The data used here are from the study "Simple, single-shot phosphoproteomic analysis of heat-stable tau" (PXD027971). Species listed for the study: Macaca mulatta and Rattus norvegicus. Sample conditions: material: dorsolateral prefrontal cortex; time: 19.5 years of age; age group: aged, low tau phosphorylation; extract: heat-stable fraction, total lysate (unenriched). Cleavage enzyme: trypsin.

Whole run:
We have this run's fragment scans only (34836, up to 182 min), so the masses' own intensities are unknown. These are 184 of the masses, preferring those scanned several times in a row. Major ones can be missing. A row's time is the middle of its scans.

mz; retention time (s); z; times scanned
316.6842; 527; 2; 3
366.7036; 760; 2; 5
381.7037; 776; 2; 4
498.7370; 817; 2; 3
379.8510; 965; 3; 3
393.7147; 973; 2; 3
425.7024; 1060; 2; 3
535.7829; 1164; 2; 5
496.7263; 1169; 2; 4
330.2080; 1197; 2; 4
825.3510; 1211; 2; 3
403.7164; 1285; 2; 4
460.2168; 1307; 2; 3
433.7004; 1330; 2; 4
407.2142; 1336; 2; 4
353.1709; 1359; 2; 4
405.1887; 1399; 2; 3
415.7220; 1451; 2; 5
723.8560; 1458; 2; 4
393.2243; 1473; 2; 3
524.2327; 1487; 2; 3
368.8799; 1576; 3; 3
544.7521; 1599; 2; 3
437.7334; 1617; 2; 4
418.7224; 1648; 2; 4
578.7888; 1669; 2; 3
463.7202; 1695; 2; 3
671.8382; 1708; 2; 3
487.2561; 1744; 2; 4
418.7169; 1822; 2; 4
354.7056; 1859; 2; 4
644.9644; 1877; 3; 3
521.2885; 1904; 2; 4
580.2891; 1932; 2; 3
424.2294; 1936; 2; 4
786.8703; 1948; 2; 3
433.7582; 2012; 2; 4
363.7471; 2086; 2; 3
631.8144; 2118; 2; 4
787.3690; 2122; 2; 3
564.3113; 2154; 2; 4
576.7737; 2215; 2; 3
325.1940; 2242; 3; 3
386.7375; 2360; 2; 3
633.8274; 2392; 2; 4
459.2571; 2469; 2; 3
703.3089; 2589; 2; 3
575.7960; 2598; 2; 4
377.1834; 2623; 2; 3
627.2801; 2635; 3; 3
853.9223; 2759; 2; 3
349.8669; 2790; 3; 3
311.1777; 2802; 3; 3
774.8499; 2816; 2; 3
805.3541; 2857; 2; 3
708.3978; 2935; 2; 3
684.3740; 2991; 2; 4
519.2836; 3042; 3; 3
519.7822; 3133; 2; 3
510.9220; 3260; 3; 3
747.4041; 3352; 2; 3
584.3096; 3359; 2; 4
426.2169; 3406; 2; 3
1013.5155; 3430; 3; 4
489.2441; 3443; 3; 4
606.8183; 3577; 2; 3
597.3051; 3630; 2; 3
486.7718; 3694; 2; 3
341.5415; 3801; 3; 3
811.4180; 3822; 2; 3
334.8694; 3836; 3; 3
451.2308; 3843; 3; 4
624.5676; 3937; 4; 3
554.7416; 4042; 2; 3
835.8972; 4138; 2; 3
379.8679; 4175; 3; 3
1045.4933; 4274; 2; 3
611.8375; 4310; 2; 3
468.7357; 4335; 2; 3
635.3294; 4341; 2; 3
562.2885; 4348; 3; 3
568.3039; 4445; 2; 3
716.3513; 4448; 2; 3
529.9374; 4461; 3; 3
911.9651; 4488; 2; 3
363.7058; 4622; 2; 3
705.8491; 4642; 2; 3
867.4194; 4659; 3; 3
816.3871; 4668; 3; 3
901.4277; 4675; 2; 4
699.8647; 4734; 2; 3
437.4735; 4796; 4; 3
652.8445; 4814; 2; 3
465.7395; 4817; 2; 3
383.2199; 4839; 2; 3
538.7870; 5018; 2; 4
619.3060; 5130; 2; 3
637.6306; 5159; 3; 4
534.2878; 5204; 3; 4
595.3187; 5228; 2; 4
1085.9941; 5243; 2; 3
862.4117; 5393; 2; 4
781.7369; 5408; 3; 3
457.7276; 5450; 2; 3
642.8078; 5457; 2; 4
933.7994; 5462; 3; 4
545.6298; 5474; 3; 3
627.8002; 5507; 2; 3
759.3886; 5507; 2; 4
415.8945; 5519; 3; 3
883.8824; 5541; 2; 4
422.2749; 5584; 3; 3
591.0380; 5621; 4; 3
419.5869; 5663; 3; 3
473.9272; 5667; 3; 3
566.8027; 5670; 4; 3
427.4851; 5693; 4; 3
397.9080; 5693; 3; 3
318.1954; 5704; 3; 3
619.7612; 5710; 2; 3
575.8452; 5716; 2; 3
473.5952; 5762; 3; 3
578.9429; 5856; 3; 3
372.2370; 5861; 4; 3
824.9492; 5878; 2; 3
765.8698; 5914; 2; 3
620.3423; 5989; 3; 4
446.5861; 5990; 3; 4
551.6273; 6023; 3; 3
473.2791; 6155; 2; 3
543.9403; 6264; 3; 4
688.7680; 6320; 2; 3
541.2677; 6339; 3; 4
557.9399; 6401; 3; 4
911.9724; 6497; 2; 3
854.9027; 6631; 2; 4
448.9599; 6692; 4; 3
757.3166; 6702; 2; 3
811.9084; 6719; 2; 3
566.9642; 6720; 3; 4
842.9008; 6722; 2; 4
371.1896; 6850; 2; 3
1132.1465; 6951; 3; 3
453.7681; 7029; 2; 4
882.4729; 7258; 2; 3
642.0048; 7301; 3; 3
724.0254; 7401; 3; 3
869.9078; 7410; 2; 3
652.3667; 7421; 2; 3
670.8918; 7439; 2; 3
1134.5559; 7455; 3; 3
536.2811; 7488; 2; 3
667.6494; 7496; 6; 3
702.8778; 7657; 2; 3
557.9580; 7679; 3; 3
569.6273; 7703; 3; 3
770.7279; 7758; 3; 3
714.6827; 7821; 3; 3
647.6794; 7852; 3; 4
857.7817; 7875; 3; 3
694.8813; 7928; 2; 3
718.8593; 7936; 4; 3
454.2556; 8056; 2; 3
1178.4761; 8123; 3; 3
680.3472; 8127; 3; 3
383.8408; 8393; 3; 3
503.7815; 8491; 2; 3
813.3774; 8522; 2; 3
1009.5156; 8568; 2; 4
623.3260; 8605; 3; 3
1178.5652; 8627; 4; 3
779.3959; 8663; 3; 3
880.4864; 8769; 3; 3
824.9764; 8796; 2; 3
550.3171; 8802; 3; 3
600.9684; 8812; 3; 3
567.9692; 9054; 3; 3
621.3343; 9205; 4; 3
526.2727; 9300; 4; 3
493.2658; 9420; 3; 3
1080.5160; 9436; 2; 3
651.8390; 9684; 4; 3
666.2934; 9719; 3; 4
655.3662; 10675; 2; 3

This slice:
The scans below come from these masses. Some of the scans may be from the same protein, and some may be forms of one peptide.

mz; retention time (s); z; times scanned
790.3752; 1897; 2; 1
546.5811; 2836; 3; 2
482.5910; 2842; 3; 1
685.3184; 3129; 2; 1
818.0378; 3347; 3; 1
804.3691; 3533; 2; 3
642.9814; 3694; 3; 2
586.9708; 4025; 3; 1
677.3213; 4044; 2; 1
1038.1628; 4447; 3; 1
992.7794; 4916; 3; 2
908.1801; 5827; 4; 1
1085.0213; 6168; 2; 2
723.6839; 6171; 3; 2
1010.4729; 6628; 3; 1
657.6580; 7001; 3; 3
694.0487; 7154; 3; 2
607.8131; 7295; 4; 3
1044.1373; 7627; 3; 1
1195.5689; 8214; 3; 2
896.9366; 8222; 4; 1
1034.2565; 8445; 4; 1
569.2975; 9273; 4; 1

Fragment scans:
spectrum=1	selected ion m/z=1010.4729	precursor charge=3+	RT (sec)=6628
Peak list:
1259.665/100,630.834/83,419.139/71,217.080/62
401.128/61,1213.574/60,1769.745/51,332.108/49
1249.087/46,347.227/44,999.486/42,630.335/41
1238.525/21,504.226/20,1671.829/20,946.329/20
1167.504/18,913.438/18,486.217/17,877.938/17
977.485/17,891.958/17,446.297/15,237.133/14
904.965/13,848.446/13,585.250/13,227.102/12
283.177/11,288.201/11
Possible peptides:
1. SEDSIAGSGVEHSTPDAEPGKEESWVSIK selected as M+1, 90%
Matched peaks:
347.227	y3
446.297	y4
848.446	y7
977.485	y8
1259.665	y11
630.335	y11^2+
1671.829	y15
1213.574	y23^2+
1249.087	y24^2+
217.080	b2
332.108	b3
419.139	b4
585.250	b12^2+
1769.745	b18
877.938	y16-H2O^2+
401.128	b4-H2O
1238.525	b13-H2O
227.102	internal EP
283.177	internal PGK
630.834	y11^2+ isotope

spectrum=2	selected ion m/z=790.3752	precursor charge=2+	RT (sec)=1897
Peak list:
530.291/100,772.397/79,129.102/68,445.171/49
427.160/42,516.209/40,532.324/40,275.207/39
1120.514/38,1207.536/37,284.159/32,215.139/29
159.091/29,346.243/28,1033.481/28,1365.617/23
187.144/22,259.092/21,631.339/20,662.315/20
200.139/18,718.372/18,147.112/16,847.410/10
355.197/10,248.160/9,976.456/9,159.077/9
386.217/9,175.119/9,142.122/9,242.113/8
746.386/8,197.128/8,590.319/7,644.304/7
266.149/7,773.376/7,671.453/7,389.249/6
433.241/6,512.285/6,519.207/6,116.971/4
Possible peptides:
1. ITSASSGEESTPGQTK, 99%
Matched peaks:
147.112	y1
248.160	y2
433.241	y4
530.291	y5
631.339	y6
718.372	y7
847.410	y8
976.456	y9
1033.481	y10
1120.514	y11
1207.536	y12
1365.617	y14
215.139	b2
129.102	y1-H2O
512.285	y5-H2O
197.128	b2-H2O
284.159	b3-H2O
355.197	b4-H2O
187.144	a2
159.077	internal SA
259.092	internal EE

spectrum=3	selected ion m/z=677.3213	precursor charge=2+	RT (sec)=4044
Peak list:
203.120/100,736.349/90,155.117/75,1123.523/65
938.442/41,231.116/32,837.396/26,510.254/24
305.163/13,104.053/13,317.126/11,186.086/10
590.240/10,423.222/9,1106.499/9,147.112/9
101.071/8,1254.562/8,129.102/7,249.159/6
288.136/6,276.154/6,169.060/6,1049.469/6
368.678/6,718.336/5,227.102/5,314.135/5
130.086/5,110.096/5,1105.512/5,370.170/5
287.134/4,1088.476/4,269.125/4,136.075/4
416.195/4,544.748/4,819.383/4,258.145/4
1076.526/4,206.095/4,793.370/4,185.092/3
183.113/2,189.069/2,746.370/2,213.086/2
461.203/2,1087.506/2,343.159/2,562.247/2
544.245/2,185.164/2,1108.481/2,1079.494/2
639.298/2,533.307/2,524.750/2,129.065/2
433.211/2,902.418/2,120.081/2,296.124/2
Possible peptides:
1. VMGQTTPESFEK, 99%
Matched peaks:
147.112	y1
276.154	y2
423.222	y3
510.254	y4
639.298	y5
736.349	y6
368.678	y6^2+
837.396	y7
938.442	y8
1123.523	y10
1254.562	y11
231.116	b2
288.136	b3
416.195	b4
129.102	y1-H2O
130.086	y1-NH3
258.145	y2-H2O
718.336	y6-H2O
819.383	y7-H2O
1049.469	y9-NH3
524.750	y9-H2O^2+
1105.512	y10-H2O
1106.499	y10-NH3
203.120	a2
186.086	internal GQ
189.069	internal MG
227.102	internal PE
269.125	internal GQT-H2O
287.134	internal GQT
296.124	internal PES-H2O
314.135	internal PES
317.126	internal MGQ
461.203	internal PESF
590.240	internal PESFE
101.071	immonium Q
104.053	immonium M
120.081	immonium F

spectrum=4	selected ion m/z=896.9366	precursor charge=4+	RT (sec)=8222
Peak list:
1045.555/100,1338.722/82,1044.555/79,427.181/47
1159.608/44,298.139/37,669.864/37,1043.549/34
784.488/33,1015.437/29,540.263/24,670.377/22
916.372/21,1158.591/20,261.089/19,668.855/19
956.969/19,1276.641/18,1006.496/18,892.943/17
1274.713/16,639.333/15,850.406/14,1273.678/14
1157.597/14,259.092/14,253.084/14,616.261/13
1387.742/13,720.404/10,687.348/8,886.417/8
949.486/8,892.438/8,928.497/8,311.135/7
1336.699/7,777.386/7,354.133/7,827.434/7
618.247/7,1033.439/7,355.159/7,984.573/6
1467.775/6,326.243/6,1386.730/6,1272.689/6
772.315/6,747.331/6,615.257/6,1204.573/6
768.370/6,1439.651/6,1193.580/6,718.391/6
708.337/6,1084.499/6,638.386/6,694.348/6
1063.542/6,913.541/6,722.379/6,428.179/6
Possible peptides:
1. MEVEETAGSVPAEELVEMNAEPQEAEPAKELVK selected as M+1, 90%
Matched peaks:
784.488	y7
913.541	y8
984.573	y9
1338.722	y12
669.864	y12^2+
1467.775	y13
892.438	y16^2+
956.969	y17^2+
1006.496	y18^2+
261.089	b2
618.247	b5
1033.439	b10
772.315	b7-H2O
916.372	b9-H2O
1015.437	b10-H2O
298.139	internal PAE
355.159	internal EPQ
427.181	internal PAEE
540.263	internal PAEEL
638.386	internal PAKELV
639.333	internal PAEELV
892.943	y16^2+ isotope

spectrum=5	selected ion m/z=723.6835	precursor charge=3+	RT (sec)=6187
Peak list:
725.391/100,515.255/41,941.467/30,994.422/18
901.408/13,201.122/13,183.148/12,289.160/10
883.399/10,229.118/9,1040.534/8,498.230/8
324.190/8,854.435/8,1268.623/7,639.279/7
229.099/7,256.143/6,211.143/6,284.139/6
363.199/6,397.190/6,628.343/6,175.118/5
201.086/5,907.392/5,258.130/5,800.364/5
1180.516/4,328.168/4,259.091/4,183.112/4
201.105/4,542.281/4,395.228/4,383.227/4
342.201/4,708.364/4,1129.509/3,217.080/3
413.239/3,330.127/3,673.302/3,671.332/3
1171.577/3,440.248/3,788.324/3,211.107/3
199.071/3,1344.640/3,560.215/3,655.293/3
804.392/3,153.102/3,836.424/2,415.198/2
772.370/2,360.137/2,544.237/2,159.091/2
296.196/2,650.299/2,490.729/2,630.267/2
Possible peptides:
1. EVIAEEETPMVSEPLPENR, 99%
Matched peaks:
175.118	y1
289.160	y2
515.255	y4
258.130	y4^2+
628.343	y5
725.391	y6
363.199	y6^2+
854.435	y7
941.467	y8
1040.534	y9
1171.577	y10
1268.623	y11
229.118	b2
342.201	b3
413.239	b4
542.281	b5
800.364	b7
901.408	b8
1129.509	b10
498.230	y4-NH3
708.364	y6-NH3
836.424	y7-H2O
211.107	b2-H2O
324.190	b3-H2O
395.228	b4-H2O
883.399	b8-H2O
201.122	a2
772.370	a7
183.148	internal PL-CO
199.071	internal SE-H2O
201.086	internal AE
201.105	internal PM-CO
211.143	internal PL
217.080	internal SE
229.099	internal PM
259.091	internal EE
328.168	internal PMV
330.127	internal AEE
360.137	internal EET
415.198	internal PMVS

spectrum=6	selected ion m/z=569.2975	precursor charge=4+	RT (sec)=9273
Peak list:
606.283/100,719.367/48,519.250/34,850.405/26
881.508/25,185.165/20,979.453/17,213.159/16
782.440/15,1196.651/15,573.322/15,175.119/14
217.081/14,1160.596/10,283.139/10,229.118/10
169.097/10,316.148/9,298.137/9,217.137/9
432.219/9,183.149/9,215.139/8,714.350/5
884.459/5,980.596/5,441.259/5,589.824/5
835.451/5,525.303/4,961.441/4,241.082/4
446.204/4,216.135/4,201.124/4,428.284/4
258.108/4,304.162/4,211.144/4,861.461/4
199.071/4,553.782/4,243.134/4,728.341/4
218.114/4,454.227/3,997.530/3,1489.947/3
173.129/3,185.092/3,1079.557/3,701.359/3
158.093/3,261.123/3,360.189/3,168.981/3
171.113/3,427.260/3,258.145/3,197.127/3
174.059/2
Possible peptides:
1. VLSKPAEGVVSEVEMLSSQER, 99%
Matched peaks:
175.119	y1
304.162	y2
432.219	y3
519.250	y4
606.283	y5
719.367	y6
360.189	y6^2+
850.405	y7
979.453	y8
213.159	b2
428.284	b4
782.440	b8
881.508	b9
441.259	b9^2+
1196.651	b12
158.093	y1-NH3
701.359	y6-H2O
961.441	y8-H2O
525.303	b11-H2O^2+
589.824	b12-H2O^2+
185.165	a2
169.097	internal PA
173.129	internal LS-CO
199.071	internal SE-H2O
201.124	internal LS
216.135	internal SK
217.081	internal SE
229.118	internal EV
258.108	internal QE
298.137	internal PAE
316.148	internal VSE
454.227	internal PAEGV

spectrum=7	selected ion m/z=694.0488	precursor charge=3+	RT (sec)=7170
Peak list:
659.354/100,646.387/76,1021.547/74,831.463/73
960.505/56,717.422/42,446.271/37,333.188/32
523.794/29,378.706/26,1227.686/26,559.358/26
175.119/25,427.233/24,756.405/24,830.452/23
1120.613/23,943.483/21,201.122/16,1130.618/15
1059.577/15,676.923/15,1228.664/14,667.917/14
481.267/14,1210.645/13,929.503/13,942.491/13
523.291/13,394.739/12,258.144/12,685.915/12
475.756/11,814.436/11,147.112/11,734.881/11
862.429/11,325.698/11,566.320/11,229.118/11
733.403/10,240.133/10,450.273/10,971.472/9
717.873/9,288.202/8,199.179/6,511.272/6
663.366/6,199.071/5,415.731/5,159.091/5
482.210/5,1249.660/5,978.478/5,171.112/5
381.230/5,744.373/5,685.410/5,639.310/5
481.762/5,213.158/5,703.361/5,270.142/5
Possible peptides: not identified

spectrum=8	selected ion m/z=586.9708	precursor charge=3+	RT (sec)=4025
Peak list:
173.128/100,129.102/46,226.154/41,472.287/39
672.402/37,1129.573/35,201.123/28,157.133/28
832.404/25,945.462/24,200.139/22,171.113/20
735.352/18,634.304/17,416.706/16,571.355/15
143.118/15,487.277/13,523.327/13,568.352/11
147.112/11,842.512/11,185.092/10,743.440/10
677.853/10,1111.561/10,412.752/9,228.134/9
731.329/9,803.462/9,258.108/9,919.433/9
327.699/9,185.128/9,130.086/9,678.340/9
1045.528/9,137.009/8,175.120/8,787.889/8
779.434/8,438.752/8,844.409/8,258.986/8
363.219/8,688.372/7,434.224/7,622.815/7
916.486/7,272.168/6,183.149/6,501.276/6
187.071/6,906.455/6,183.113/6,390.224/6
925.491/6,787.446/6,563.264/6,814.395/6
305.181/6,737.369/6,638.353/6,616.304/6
Possible peptides:
1. AITTQAQEEVQKQER, 90%
Matched peaks:
175.120	y1
688.372	y5
787.446	y6
916.486	y7
1045.528	y8
622.815	y10^2+
737.369	y12^2+
787.889	y13^2+
185.128	b2
678.340	y11-NH3^2+
157.133	a2
Probable second peptide in the scan: SLSDPKPLSPTAEESAK, charge 3, m/z 586.30; its peaks: y1 147.112, b2 201.123, y3 305.181, y4 434.224, y5 563.264, y6 634.304, y7 735.352, y8 832.404, y9 919.433, y11 1129.573

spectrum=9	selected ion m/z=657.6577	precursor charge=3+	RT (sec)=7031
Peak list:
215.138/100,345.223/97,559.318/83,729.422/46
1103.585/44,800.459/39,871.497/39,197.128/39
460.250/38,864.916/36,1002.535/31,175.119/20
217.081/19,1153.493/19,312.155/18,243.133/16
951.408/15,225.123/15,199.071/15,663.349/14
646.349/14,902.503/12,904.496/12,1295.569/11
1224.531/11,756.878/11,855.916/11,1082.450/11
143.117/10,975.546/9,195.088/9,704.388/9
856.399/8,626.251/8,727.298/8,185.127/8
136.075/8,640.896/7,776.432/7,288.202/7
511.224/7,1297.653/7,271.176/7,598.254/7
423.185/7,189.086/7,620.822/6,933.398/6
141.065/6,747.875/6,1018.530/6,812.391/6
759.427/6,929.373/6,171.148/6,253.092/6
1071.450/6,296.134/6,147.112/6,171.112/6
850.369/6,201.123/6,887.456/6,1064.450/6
Possible peptides:
1. ELSESQGHTMAAAVVDGIR, 99%
Matched peaks:
175.119	y1
288.202	y2
345.223	y3
460.250	y4
559.318	y5
729.422	y7
800.459	y8
871.497	y9
1002.535	y10
1103.585	y11
620.822	y12^2+
1297.653	y13
756.878	y15^2+
864.916	y17^2+
243.133	b2
271.176	y2-NH3
747.875	y15-H2O^2+
812.391	y16-H2O^2+
855.916	y17-H2O^2+
856.399	y17-NH3^2+
225.123	b2-H2O
312.155	b3-H2O
850.369	b8-H2O
951.408	b9-H2O
1082.450	b10-H2O
1153.493	b11-H2O
1224.531	b12-H2O
1295.569	b13-H2O
215.138	a2
143.117	internal AV-CO
171.112	internal AV
189.086	internal SE-CO
195.088	internal GH
199.071	internal SE-H2O
201.123	internal LS
217.081	internal SE
296.134	internal GHT

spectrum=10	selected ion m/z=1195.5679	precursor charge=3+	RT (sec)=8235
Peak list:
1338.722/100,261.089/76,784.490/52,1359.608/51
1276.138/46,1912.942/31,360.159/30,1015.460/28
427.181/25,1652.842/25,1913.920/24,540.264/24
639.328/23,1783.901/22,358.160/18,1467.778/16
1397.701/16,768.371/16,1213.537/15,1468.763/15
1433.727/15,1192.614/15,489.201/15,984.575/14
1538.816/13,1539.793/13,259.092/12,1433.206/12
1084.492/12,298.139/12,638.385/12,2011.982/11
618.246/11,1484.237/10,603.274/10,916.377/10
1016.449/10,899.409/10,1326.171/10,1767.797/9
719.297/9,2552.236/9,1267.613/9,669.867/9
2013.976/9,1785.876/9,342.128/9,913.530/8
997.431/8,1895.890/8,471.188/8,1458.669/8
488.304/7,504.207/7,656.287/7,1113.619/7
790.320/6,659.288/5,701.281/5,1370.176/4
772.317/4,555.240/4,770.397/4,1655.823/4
Possible peptides:
1. MEVEETAGSVPAEELVEMNAEPQEAEPAKELVK selected as M+1, 85%
Matched peaks:
488.304	y4
784.490	y7
913.530	y8
984.575	y9
1113.619	y10
1338.722	y12
669.867	y12^2+
1467.778	y13
1538.816	y14
1652.842	y15
1783.901	y16
1912.942	y17
2011.982	y18
1276.138	y23^2+
1397.701	y26^2+
1433.206	y27^2+
261.089	b2
360.159	b3
489.201	b4
618.246	b5
719.297	b6
790.320	b7
1895.890	y17-NH3
1267.613	y23-NH3^2+
471.188	b4-H2O
701.281	b6-H2O
772.317	b7-H2O
916.377	b9-H2O
1015.460	b10-H2O
259.092	internal EE
298.139	internal PAE
358.160	internal EVE
427.181	internal PAEE
540.264	internal PAEEL
555.240	internal PQEAE
638.385	internal PAKELV

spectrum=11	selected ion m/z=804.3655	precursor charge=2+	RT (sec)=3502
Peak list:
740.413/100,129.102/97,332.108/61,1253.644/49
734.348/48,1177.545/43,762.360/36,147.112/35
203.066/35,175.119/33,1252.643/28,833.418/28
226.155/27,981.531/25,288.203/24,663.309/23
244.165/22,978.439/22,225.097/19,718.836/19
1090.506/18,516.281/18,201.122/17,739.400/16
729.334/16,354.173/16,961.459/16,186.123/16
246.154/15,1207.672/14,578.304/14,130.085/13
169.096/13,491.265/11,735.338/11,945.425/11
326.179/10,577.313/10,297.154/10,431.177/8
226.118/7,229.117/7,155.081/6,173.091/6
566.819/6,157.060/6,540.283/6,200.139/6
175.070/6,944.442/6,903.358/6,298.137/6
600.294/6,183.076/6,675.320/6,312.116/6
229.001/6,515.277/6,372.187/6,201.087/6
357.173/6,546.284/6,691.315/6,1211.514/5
Possible peptides:
1. SDEVSEQVAC(cam)QEVK, 99%
Matched peaks:
147.112	y1
663.309	y5
734.348	y6
833.418	y7
961.459	y8
1090.506	y9
1177.545	y10
203.066	b2
332.108	b3
431.177	b4
945.425	b9
129.102	y1-H2O
130.085	y1-NH3
944.442	y8-NH3
175.070	a2
357.173	internal EQV

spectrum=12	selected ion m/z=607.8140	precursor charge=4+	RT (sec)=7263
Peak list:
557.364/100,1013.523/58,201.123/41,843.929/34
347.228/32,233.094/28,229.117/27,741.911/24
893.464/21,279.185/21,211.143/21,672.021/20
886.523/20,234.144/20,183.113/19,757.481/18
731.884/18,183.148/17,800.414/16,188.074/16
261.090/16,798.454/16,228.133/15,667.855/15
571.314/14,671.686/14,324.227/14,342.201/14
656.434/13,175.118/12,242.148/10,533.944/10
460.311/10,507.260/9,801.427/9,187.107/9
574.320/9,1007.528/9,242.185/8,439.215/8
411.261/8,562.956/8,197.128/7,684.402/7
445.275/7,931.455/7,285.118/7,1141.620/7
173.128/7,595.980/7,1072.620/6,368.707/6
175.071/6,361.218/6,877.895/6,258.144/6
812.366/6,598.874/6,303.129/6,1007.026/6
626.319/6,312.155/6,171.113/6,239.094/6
Possible peptides:
1. MEDTLEHTDKGVSVETVPILSK, 90%
Matched peaks:
234.144	y2
347.228	y3
460.311	y4
557.364	y5
279.185	y5^2+
656.434	y6
757.481	y7
886.523	y8
1072.620	y10
261.090	b2
877.895	b16-H2O^2+
233.094	a2
324.227	internal PIL
411.261	internal TVPI
Probable second peptide in the scan: EVIDLLKPDQVEGIQK, charge 3, m/z 608.68; its peaks: b2 229.117, b3 342.201, y4 445.275, y5 574.320, y9 1013.523, y10 1141.620

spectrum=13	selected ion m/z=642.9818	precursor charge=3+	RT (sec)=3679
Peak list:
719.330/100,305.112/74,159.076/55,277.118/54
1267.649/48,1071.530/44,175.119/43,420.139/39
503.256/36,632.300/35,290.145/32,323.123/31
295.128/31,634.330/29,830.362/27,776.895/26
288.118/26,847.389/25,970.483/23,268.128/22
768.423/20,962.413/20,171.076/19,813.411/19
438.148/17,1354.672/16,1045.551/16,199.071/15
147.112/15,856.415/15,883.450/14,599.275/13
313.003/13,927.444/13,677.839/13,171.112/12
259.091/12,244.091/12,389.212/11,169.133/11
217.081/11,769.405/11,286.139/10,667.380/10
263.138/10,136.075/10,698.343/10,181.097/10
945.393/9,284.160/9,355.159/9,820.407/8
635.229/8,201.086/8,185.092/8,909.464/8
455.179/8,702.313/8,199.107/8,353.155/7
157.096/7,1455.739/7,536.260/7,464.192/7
Possible peptides:
1. SAESPTSPVTSDTGSTFKK, 99%
Matched peaks:
147.112	y1
667.380	y6
768.423	y7
883.450	y8
970.483	y9
1071.530	y10
1267.649	y12
634.330	y12^2+
1354.672	y13
677.839	y13^2+
1455.739	y14
776.895	y15^2+
820.407	y16^2+
159.076	b2
288.118	b3
268.128	internal SPT-H2O
284.160	internal SPV
286.139	internal SPT

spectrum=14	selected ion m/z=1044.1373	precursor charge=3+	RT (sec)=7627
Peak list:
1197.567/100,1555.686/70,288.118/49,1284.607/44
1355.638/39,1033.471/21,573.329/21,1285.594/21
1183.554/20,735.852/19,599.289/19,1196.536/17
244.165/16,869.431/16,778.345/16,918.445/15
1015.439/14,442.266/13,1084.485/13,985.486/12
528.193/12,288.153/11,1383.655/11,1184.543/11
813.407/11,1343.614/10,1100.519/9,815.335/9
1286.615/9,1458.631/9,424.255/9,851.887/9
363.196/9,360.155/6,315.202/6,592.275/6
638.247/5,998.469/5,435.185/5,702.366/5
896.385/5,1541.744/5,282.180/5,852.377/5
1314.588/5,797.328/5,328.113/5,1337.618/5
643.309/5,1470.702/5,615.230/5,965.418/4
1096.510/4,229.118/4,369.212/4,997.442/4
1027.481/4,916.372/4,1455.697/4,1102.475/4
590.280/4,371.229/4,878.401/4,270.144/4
Possible peptides:
1. MEVEETAGSVPAEELVEM(ox)NAEPQEAEPAK, 60%
Matched peaks:
315.202	y3
869.431	y8
998.469	y9
1183.554	y11
592.275	y11^2+
965.418	y17^2+
360.155	b3
1033.471	b10
1197.567	y23-H2O^2+
916.372	b9-H2O
1015.439	b10-H2O

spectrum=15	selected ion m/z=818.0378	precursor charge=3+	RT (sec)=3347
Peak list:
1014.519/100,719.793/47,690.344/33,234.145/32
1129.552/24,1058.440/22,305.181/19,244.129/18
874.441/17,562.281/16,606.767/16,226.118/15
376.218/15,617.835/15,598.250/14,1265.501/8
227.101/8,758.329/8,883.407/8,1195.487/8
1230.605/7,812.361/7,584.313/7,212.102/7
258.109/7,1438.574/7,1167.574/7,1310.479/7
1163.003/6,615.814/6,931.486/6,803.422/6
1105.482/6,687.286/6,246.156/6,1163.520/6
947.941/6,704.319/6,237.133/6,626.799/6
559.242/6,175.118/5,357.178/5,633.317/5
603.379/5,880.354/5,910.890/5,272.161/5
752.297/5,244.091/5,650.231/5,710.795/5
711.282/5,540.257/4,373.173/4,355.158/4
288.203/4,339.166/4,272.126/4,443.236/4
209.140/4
Possible peptides:
1. KDEGEGAAGAGDHQDPNLGAGEAASK, 99%
Matched peaks:
234.145	y2
305.181	y3
376.218	y4
562.281	y6
633.317	y7
690.344	y8
803.422	y9
1014.519	y11
1129.552	y12
883.407	y19^2+
244.129	b2
373.173	b3
559.242	b5
687.286	b7
758.329	b8
1058.440	b12
1195.487	b13
598.250	b13^2+
1438.574	b15
719.793	b15^2+
226.118	b2-H2O
227.101	b2-NH3
355.158	b3-H2O
710.795	b15-H2O^2+
711.282	b15-NH3^2+
812.361	prec-NH3^3+
212.102	internal PN
244.091	internal QD
258.109	internal EGA

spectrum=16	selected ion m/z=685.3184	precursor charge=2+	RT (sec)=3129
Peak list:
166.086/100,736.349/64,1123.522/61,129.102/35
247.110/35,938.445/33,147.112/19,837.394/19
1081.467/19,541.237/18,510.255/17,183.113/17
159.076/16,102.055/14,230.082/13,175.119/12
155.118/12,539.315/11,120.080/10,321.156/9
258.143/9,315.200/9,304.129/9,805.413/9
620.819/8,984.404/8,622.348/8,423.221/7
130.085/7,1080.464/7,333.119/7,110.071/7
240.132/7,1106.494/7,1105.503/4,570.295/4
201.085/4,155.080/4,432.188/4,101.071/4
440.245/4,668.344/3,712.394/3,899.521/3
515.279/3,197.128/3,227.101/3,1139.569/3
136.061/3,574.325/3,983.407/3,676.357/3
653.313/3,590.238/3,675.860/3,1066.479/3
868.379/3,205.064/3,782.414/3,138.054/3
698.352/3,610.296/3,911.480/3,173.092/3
Compared with scan 3, the neutral mass is about 15.99 Da heavier. Shared peaks include scan 3's y1, y3, y4, y6, y7, y8 and y10. Moved by the same mass: that scan's b2 to 247.110, b3 to 304.129, b4 to 432.188.
Possible peptides:
1. VM(ox)GQTTPESFEK, 99%
Matched peaks:
147.112	y1
423.221	y3
510.255	y4
736.349	y6
837.394	y7
938.445	y8
1123.522	y10
247.110	b2
304.129	b3
432.188	b4
129.102	y1-H2O
130.085	y1-NH3
258.143	y2-H2O
1105.503	y10-H2O
1106.494	y10-NH3
183.113	b2-CH4SO
240.132	b3-CH4SO
653.313	prec-CH4SO^2+
205.064	internal M(ox)G
227.101	internal PE
333.119	internal M(ox)GQ
101.071	immonium Q
102.055	immonium E
120.080	immonium F

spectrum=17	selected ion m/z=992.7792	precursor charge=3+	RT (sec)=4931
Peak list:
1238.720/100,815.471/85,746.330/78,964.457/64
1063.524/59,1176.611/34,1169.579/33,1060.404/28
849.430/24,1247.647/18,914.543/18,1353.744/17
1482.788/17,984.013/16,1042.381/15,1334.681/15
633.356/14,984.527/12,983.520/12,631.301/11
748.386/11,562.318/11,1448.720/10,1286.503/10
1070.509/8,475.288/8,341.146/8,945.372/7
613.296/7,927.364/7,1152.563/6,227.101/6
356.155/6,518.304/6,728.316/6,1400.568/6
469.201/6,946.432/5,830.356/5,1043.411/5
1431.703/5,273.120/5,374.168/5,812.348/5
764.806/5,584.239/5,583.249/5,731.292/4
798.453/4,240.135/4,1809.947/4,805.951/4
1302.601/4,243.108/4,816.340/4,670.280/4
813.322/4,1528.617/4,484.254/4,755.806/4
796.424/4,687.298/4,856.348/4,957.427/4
Possible peptides:
1. EDEKGGDVDDPENQNSALVDTDASGGLTK, 99%
Matched peaks:
475.288	y5
562.318	y6
633.356	y7
748.386	y8
849.430	y9
964.457	y10
1063.524	y11
1176.611	y12
1247.647	y13
1334.681	y14
1448.720	y15
731.292	b7
830.356	b8
945.372	b9
1060.404	b10
1286.503	b12
1528.617	b14
764.806	b14^2+
1431.703	y15-NH3
812.348	b8-H2O
813.322	b8-NH3
927.364	b9-H2O
1042.381	b10-H2O
755.806	b14-H2O^2+
856.348	b16-H2O^2+
227.101	internal PE
243.108	internal NQ
273.120	internal NSA
341.146	internal PEN
469.201	internal PENQ
583.249	internal PENQN
670.280	internal PENQNS

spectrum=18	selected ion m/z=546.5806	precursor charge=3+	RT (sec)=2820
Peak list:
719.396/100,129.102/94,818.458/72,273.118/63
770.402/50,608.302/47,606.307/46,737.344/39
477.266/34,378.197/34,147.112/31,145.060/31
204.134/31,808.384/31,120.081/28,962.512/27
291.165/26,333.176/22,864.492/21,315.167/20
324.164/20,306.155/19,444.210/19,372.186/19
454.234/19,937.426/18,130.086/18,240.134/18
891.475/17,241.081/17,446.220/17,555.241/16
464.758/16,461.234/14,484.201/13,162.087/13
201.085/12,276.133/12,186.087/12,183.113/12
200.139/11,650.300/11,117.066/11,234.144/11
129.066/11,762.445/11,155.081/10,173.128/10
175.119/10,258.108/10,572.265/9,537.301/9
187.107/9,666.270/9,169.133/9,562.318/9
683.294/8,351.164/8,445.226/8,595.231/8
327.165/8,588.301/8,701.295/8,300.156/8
Possible peptides:
1. EKEDAQEAEFQEGK, 99%
Matched peaks:
147.112	y1
204.134	y2
333.176	y3
461.234	y4
608.302	y5
737.344	y6
808.384	y7
937.426	y8
129.102	y1-H2O
130.086	y1-NH3
187.107	y2-NH3
315.167	y3-H2O
444.210	y4-NH3
240.134	b2-H2O
484.201	b4-H2O
555.241	b5-H2O
683.294	b6-H2O
120.081	immonium F
Probable second peptide in the scan: SGQVLEVSGSK, charge 2, m/z 545.79; its peaks: b2 145.060, y2 234.144, b3 273.118, y3 291.165, b4 372.186, y4 378.197, y5 477.266, y6 606.307, y7 719.396, y8 818.458

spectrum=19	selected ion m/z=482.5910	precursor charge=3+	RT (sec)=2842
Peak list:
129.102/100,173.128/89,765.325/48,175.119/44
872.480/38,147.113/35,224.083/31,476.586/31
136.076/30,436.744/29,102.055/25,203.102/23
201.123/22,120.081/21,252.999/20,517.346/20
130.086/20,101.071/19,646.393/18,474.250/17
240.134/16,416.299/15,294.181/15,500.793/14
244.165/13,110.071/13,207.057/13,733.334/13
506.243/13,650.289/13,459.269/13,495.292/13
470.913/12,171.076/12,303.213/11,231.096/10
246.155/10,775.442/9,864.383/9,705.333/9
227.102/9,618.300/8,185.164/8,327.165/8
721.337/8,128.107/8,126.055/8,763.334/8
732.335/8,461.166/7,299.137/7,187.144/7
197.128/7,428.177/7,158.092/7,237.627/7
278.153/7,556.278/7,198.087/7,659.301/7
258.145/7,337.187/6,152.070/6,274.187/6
Possible peptides:
1. QSTEKPEETLKR, 99%
Matched peaks:
175.119	y1
303.213	y2
416.299	y3
517.346	y4
646.393	y5
872.480	y7
436.744	y7^2+
500.793	y8^2+
158.092	y1-NH3
198.087	b2-H2O
299.137	b3-H2O
428.177	b4-H2O
556.278	b5-H2O
327.165	b6-H2O^2+
101.071	a1
476.586	prec-H2O^3+
102.055	immonium E

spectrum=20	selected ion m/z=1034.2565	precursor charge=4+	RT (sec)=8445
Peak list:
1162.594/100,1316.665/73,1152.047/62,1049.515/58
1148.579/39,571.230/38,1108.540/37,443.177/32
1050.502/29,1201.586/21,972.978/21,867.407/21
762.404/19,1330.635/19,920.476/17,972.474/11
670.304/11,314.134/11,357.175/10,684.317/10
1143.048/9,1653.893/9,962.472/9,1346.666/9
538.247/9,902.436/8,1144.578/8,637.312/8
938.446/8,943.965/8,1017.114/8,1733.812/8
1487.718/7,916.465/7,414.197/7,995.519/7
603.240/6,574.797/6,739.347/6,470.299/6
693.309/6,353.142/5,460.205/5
Possible peptides:
1. LSAEYEKVELPSEEQVSGSQGPSEEKPAPLATEVFDEK, 90%
Matched peaks:
538.247	y4
637.312	y5
867.407	y7
938.446	y8
1148.579	y10
574.797	y10^2+
1316.665	y12
943.965	y17^2+
972.474	y18^2+
1108.540	y21^2+
1152.047	y22^2+
1201.586	y23^2+
693.309	b6
920.476	b8
1049.515	b9
1162.594	b10
1346.666	b12
916.465	b16^2+
1143.048	y22-H2O^2+
1144.578	b10-H2O
314.134	internal PSE
357.175	internal EQV
443.177	internal PSEE
470.299	internal KVEL
571.230	internal PSEEQ
670.304	internal PSEEQV
972.978	y18^2+ isotope

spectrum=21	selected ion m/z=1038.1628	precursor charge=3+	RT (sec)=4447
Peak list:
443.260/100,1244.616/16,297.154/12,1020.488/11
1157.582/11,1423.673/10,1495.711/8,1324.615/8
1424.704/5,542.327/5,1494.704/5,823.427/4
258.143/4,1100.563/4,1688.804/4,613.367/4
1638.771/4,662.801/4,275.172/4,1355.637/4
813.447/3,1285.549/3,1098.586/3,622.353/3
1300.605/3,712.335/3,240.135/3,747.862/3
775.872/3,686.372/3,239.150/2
Possible peptides:
1. DKTVEIHEENEVASGTQSGGTEAEAVPAQK selected as M+1, 90%
Matched peaks:
275.172	y2
443.260	y4
542.327	y5
613.367	y6
813.447	y8
1100.563	y11
1157.582	y12
1244.616	y13
1688.804	y18
686.372	b6
823.427	b7
1324.615	b11
662.801	b11^2+
1423.673	b12
712.335	b12^2+
1494.704	b13
747.862	b13^2+
1638.771	b15
258.143	y2-NH3
1355.637	y14-NH3
297.154	internal PAQ
1495.711	b13 isotope

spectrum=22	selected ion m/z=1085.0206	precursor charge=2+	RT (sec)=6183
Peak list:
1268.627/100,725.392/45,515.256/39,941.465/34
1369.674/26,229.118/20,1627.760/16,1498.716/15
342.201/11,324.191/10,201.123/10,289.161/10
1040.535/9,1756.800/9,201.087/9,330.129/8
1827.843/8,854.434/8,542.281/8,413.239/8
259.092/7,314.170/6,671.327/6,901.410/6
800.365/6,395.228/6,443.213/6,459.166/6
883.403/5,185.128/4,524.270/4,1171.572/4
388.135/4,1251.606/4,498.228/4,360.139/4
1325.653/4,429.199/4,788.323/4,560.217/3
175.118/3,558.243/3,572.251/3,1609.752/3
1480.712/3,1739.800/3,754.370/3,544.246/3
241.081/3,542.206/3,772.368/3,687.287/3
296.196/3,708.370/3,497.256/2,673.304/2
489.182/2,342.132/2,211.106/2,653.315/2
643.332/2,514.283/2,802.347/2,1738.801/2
The same neutral mass as scan 5, at another charge and at about the same time. The peaks in common include that scan's y2, y4, y6, y7, y8, y9, y10 and y11.
Possible peptides:
1. EVIAEEETPMVSEPLPENR, 99%
Matched peaks:
175.118	y1
289.161	y2
515.256	y4
725.392	y6
854.434	y7
941.465	y8
1040.535	y9
1171.572	y10
1268.627	y11
1369.674	y12
1498.716	y13
1627.760	y14
1756.800	y15
1827.843	y16
229.118	b2
342.201	b3
413.239	b4
542.281	b5
671.327	b6
800.365	b7
901.410	b8
498.228	y4-NH3
708.370	y6-NH3
1251.606	y11-NH3
1480.712	y13-H2O
1609.752	y14-H2O
1738.801	y15-H2O
211.106	b2-H2O
324.191	b3-H2O
395.228	b4-H2O
524.270	b5-H2O
653.315	b6-H2O
883.403	b8-H2O
201.123	a2
514.283	a5
643.332	a6
772.368	a7
185.128	internal IA
201.087	internal AE
241.081	internal EE-H2O
259.092	internal EE
314.170	internal IAE
330.129	internal AEE
360.139	internal EET
388.135	internal EEE
443.213	internal IAEE
489.182	internal EEET
544.246	internal PMVSE
1739.800	y15-H2O isotope

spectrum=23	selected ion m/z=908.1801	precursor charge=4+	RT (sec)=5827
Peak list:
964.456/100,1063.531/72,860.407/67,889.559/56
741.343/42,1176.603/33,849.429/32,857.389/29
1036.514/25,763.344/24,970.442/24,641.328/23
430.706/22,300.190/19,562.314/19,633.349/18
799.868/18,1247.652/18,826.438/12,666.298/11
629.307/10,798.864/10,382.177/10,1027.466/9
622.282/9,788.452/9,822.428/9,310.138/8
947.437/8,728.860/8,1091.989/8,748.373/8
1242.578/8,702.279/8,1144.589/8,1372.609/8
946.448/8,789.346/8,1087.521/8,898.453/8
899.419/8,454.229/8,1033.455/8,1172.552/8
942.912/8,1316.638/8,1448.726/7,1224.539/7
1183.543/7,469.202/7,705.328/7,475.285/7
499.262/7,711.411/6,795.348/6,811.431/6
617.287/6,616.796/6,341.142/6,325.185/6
Against scan 17, the neutral mass is about 653.38 Da heavier. The peaks in common include that scan's y7, y8, y9, y10, y11, y12, y13 and y15.
Possible peptides:
1. SLVEPKEDEKGGDVDDPENQNSALVDTDASGGLTK, 90%
Matched peaks:
475.285	y5
562.314	y6
633.349	y7
748.373	y8
849.429	y9
964.456	y10
1063.531	y11
1176.603	y12
1247.652	y13
1448.726	y15
300.190	b3
898.453	b8
799.868	b15^2+
857.389	b16^2+
970.442	b18^2+
1027.466	b19^2+
946.448	y10-H2O
947.437	y10-NH3
341.142	internal PEN
469.202	internal PENQ

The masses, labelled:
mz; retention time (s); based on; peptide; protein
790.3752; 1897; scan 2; ITSASSGEESTPGQTK; Protein deacetylase HDAC6 (G7NR76)
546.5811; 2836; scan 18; EKEDAQEAEFQEGK; AKAP12
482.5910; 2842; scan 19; QSTEKPEETLKR; AKAP12
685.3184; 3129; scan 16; VM(ox)GQTTPESFEK; AKAP12
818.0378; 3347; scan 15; KDEGEGAAGAGDHQDPNLGAGEAASK; AKAP12
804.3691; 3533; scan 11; SDEVSEQVAC(cam)QEVK; AKAP12
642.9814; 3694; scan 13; SAESPTSPVTSDTGSTFKK; AKAP12
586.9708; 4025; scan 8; AITTQAQEEVQKQER; AKAP12
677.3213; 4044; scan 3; VMGQTTPESFEK; AKAP12
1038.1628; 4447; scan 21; DKTVEIHEENEVASGTQSGGTEAEAVPAQK selected as M+1; AKAP12
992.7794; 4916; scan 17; EDEKGGDVDDPENQNSALVDTDASGGLTK; AKAP12
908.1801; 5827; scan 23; SLVEPKEDEKGGDVDDPENQNSALVDTDASGGLTK; AKAP12
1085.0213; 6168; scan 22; EVIAEEETPMVSEPLPENR; AKAP12
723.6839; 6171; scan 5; EVIAEEETPMVSEPLPENR; AKAP12
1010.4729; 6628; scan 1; SEDSIAGSGVEHSTPDAEPGKEESWVSIK selected as M+1; AKAP12
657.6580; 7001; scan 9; ELSESQGHTMAAAVVDGIR; AKAP12
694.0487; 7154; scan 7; unlabelled; -
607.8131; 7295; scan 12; MEDTLEHTDKGVSVETVPILSK; AKAP12
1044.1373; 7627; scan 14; MEVEETAGSVPAEELVEM(ox)NAEPQEAEPAK (uncertain); AKAP12, if the peptide is right
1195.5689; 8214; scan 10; MEVEETAGSVPAEELVEMNAEPQEAEPAKELVK selected as M+1; AKAP12
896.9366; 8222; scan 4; MEVEETAGSVPAEELVEMNAEPQEAEPAKELVK selected as M+1; AKAP12
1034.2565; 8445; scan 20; LSAEYEKVELPSEEQVSGSQGPSEEKPAPLATEVFDEK; AKAP12
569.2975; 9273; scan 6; VLSKPAEGVVSEVEMLSSQER; AKAP12

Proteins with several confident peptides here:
- Scans 1, 3, 4, 5, 6, 8, 9, 10, 11, 12, 13, 15, 16, 17, 18, 19, 20, 21, 22 and 23: 17 peptides of A-kinase anchor protein 12 isoform 1 (AKAP12, H9G276). These scans cover residues 203-228, 234-245, 281-299, 371-408, 433-465, 488-508, 780-808, 883-901, 940-958, 1111-1122, 1189-1218, 1239-1260, 1512-1525, 1692-1726, 1738-1751 and 1759-1773 of its 1783 residues. Scan 14 may belong here too.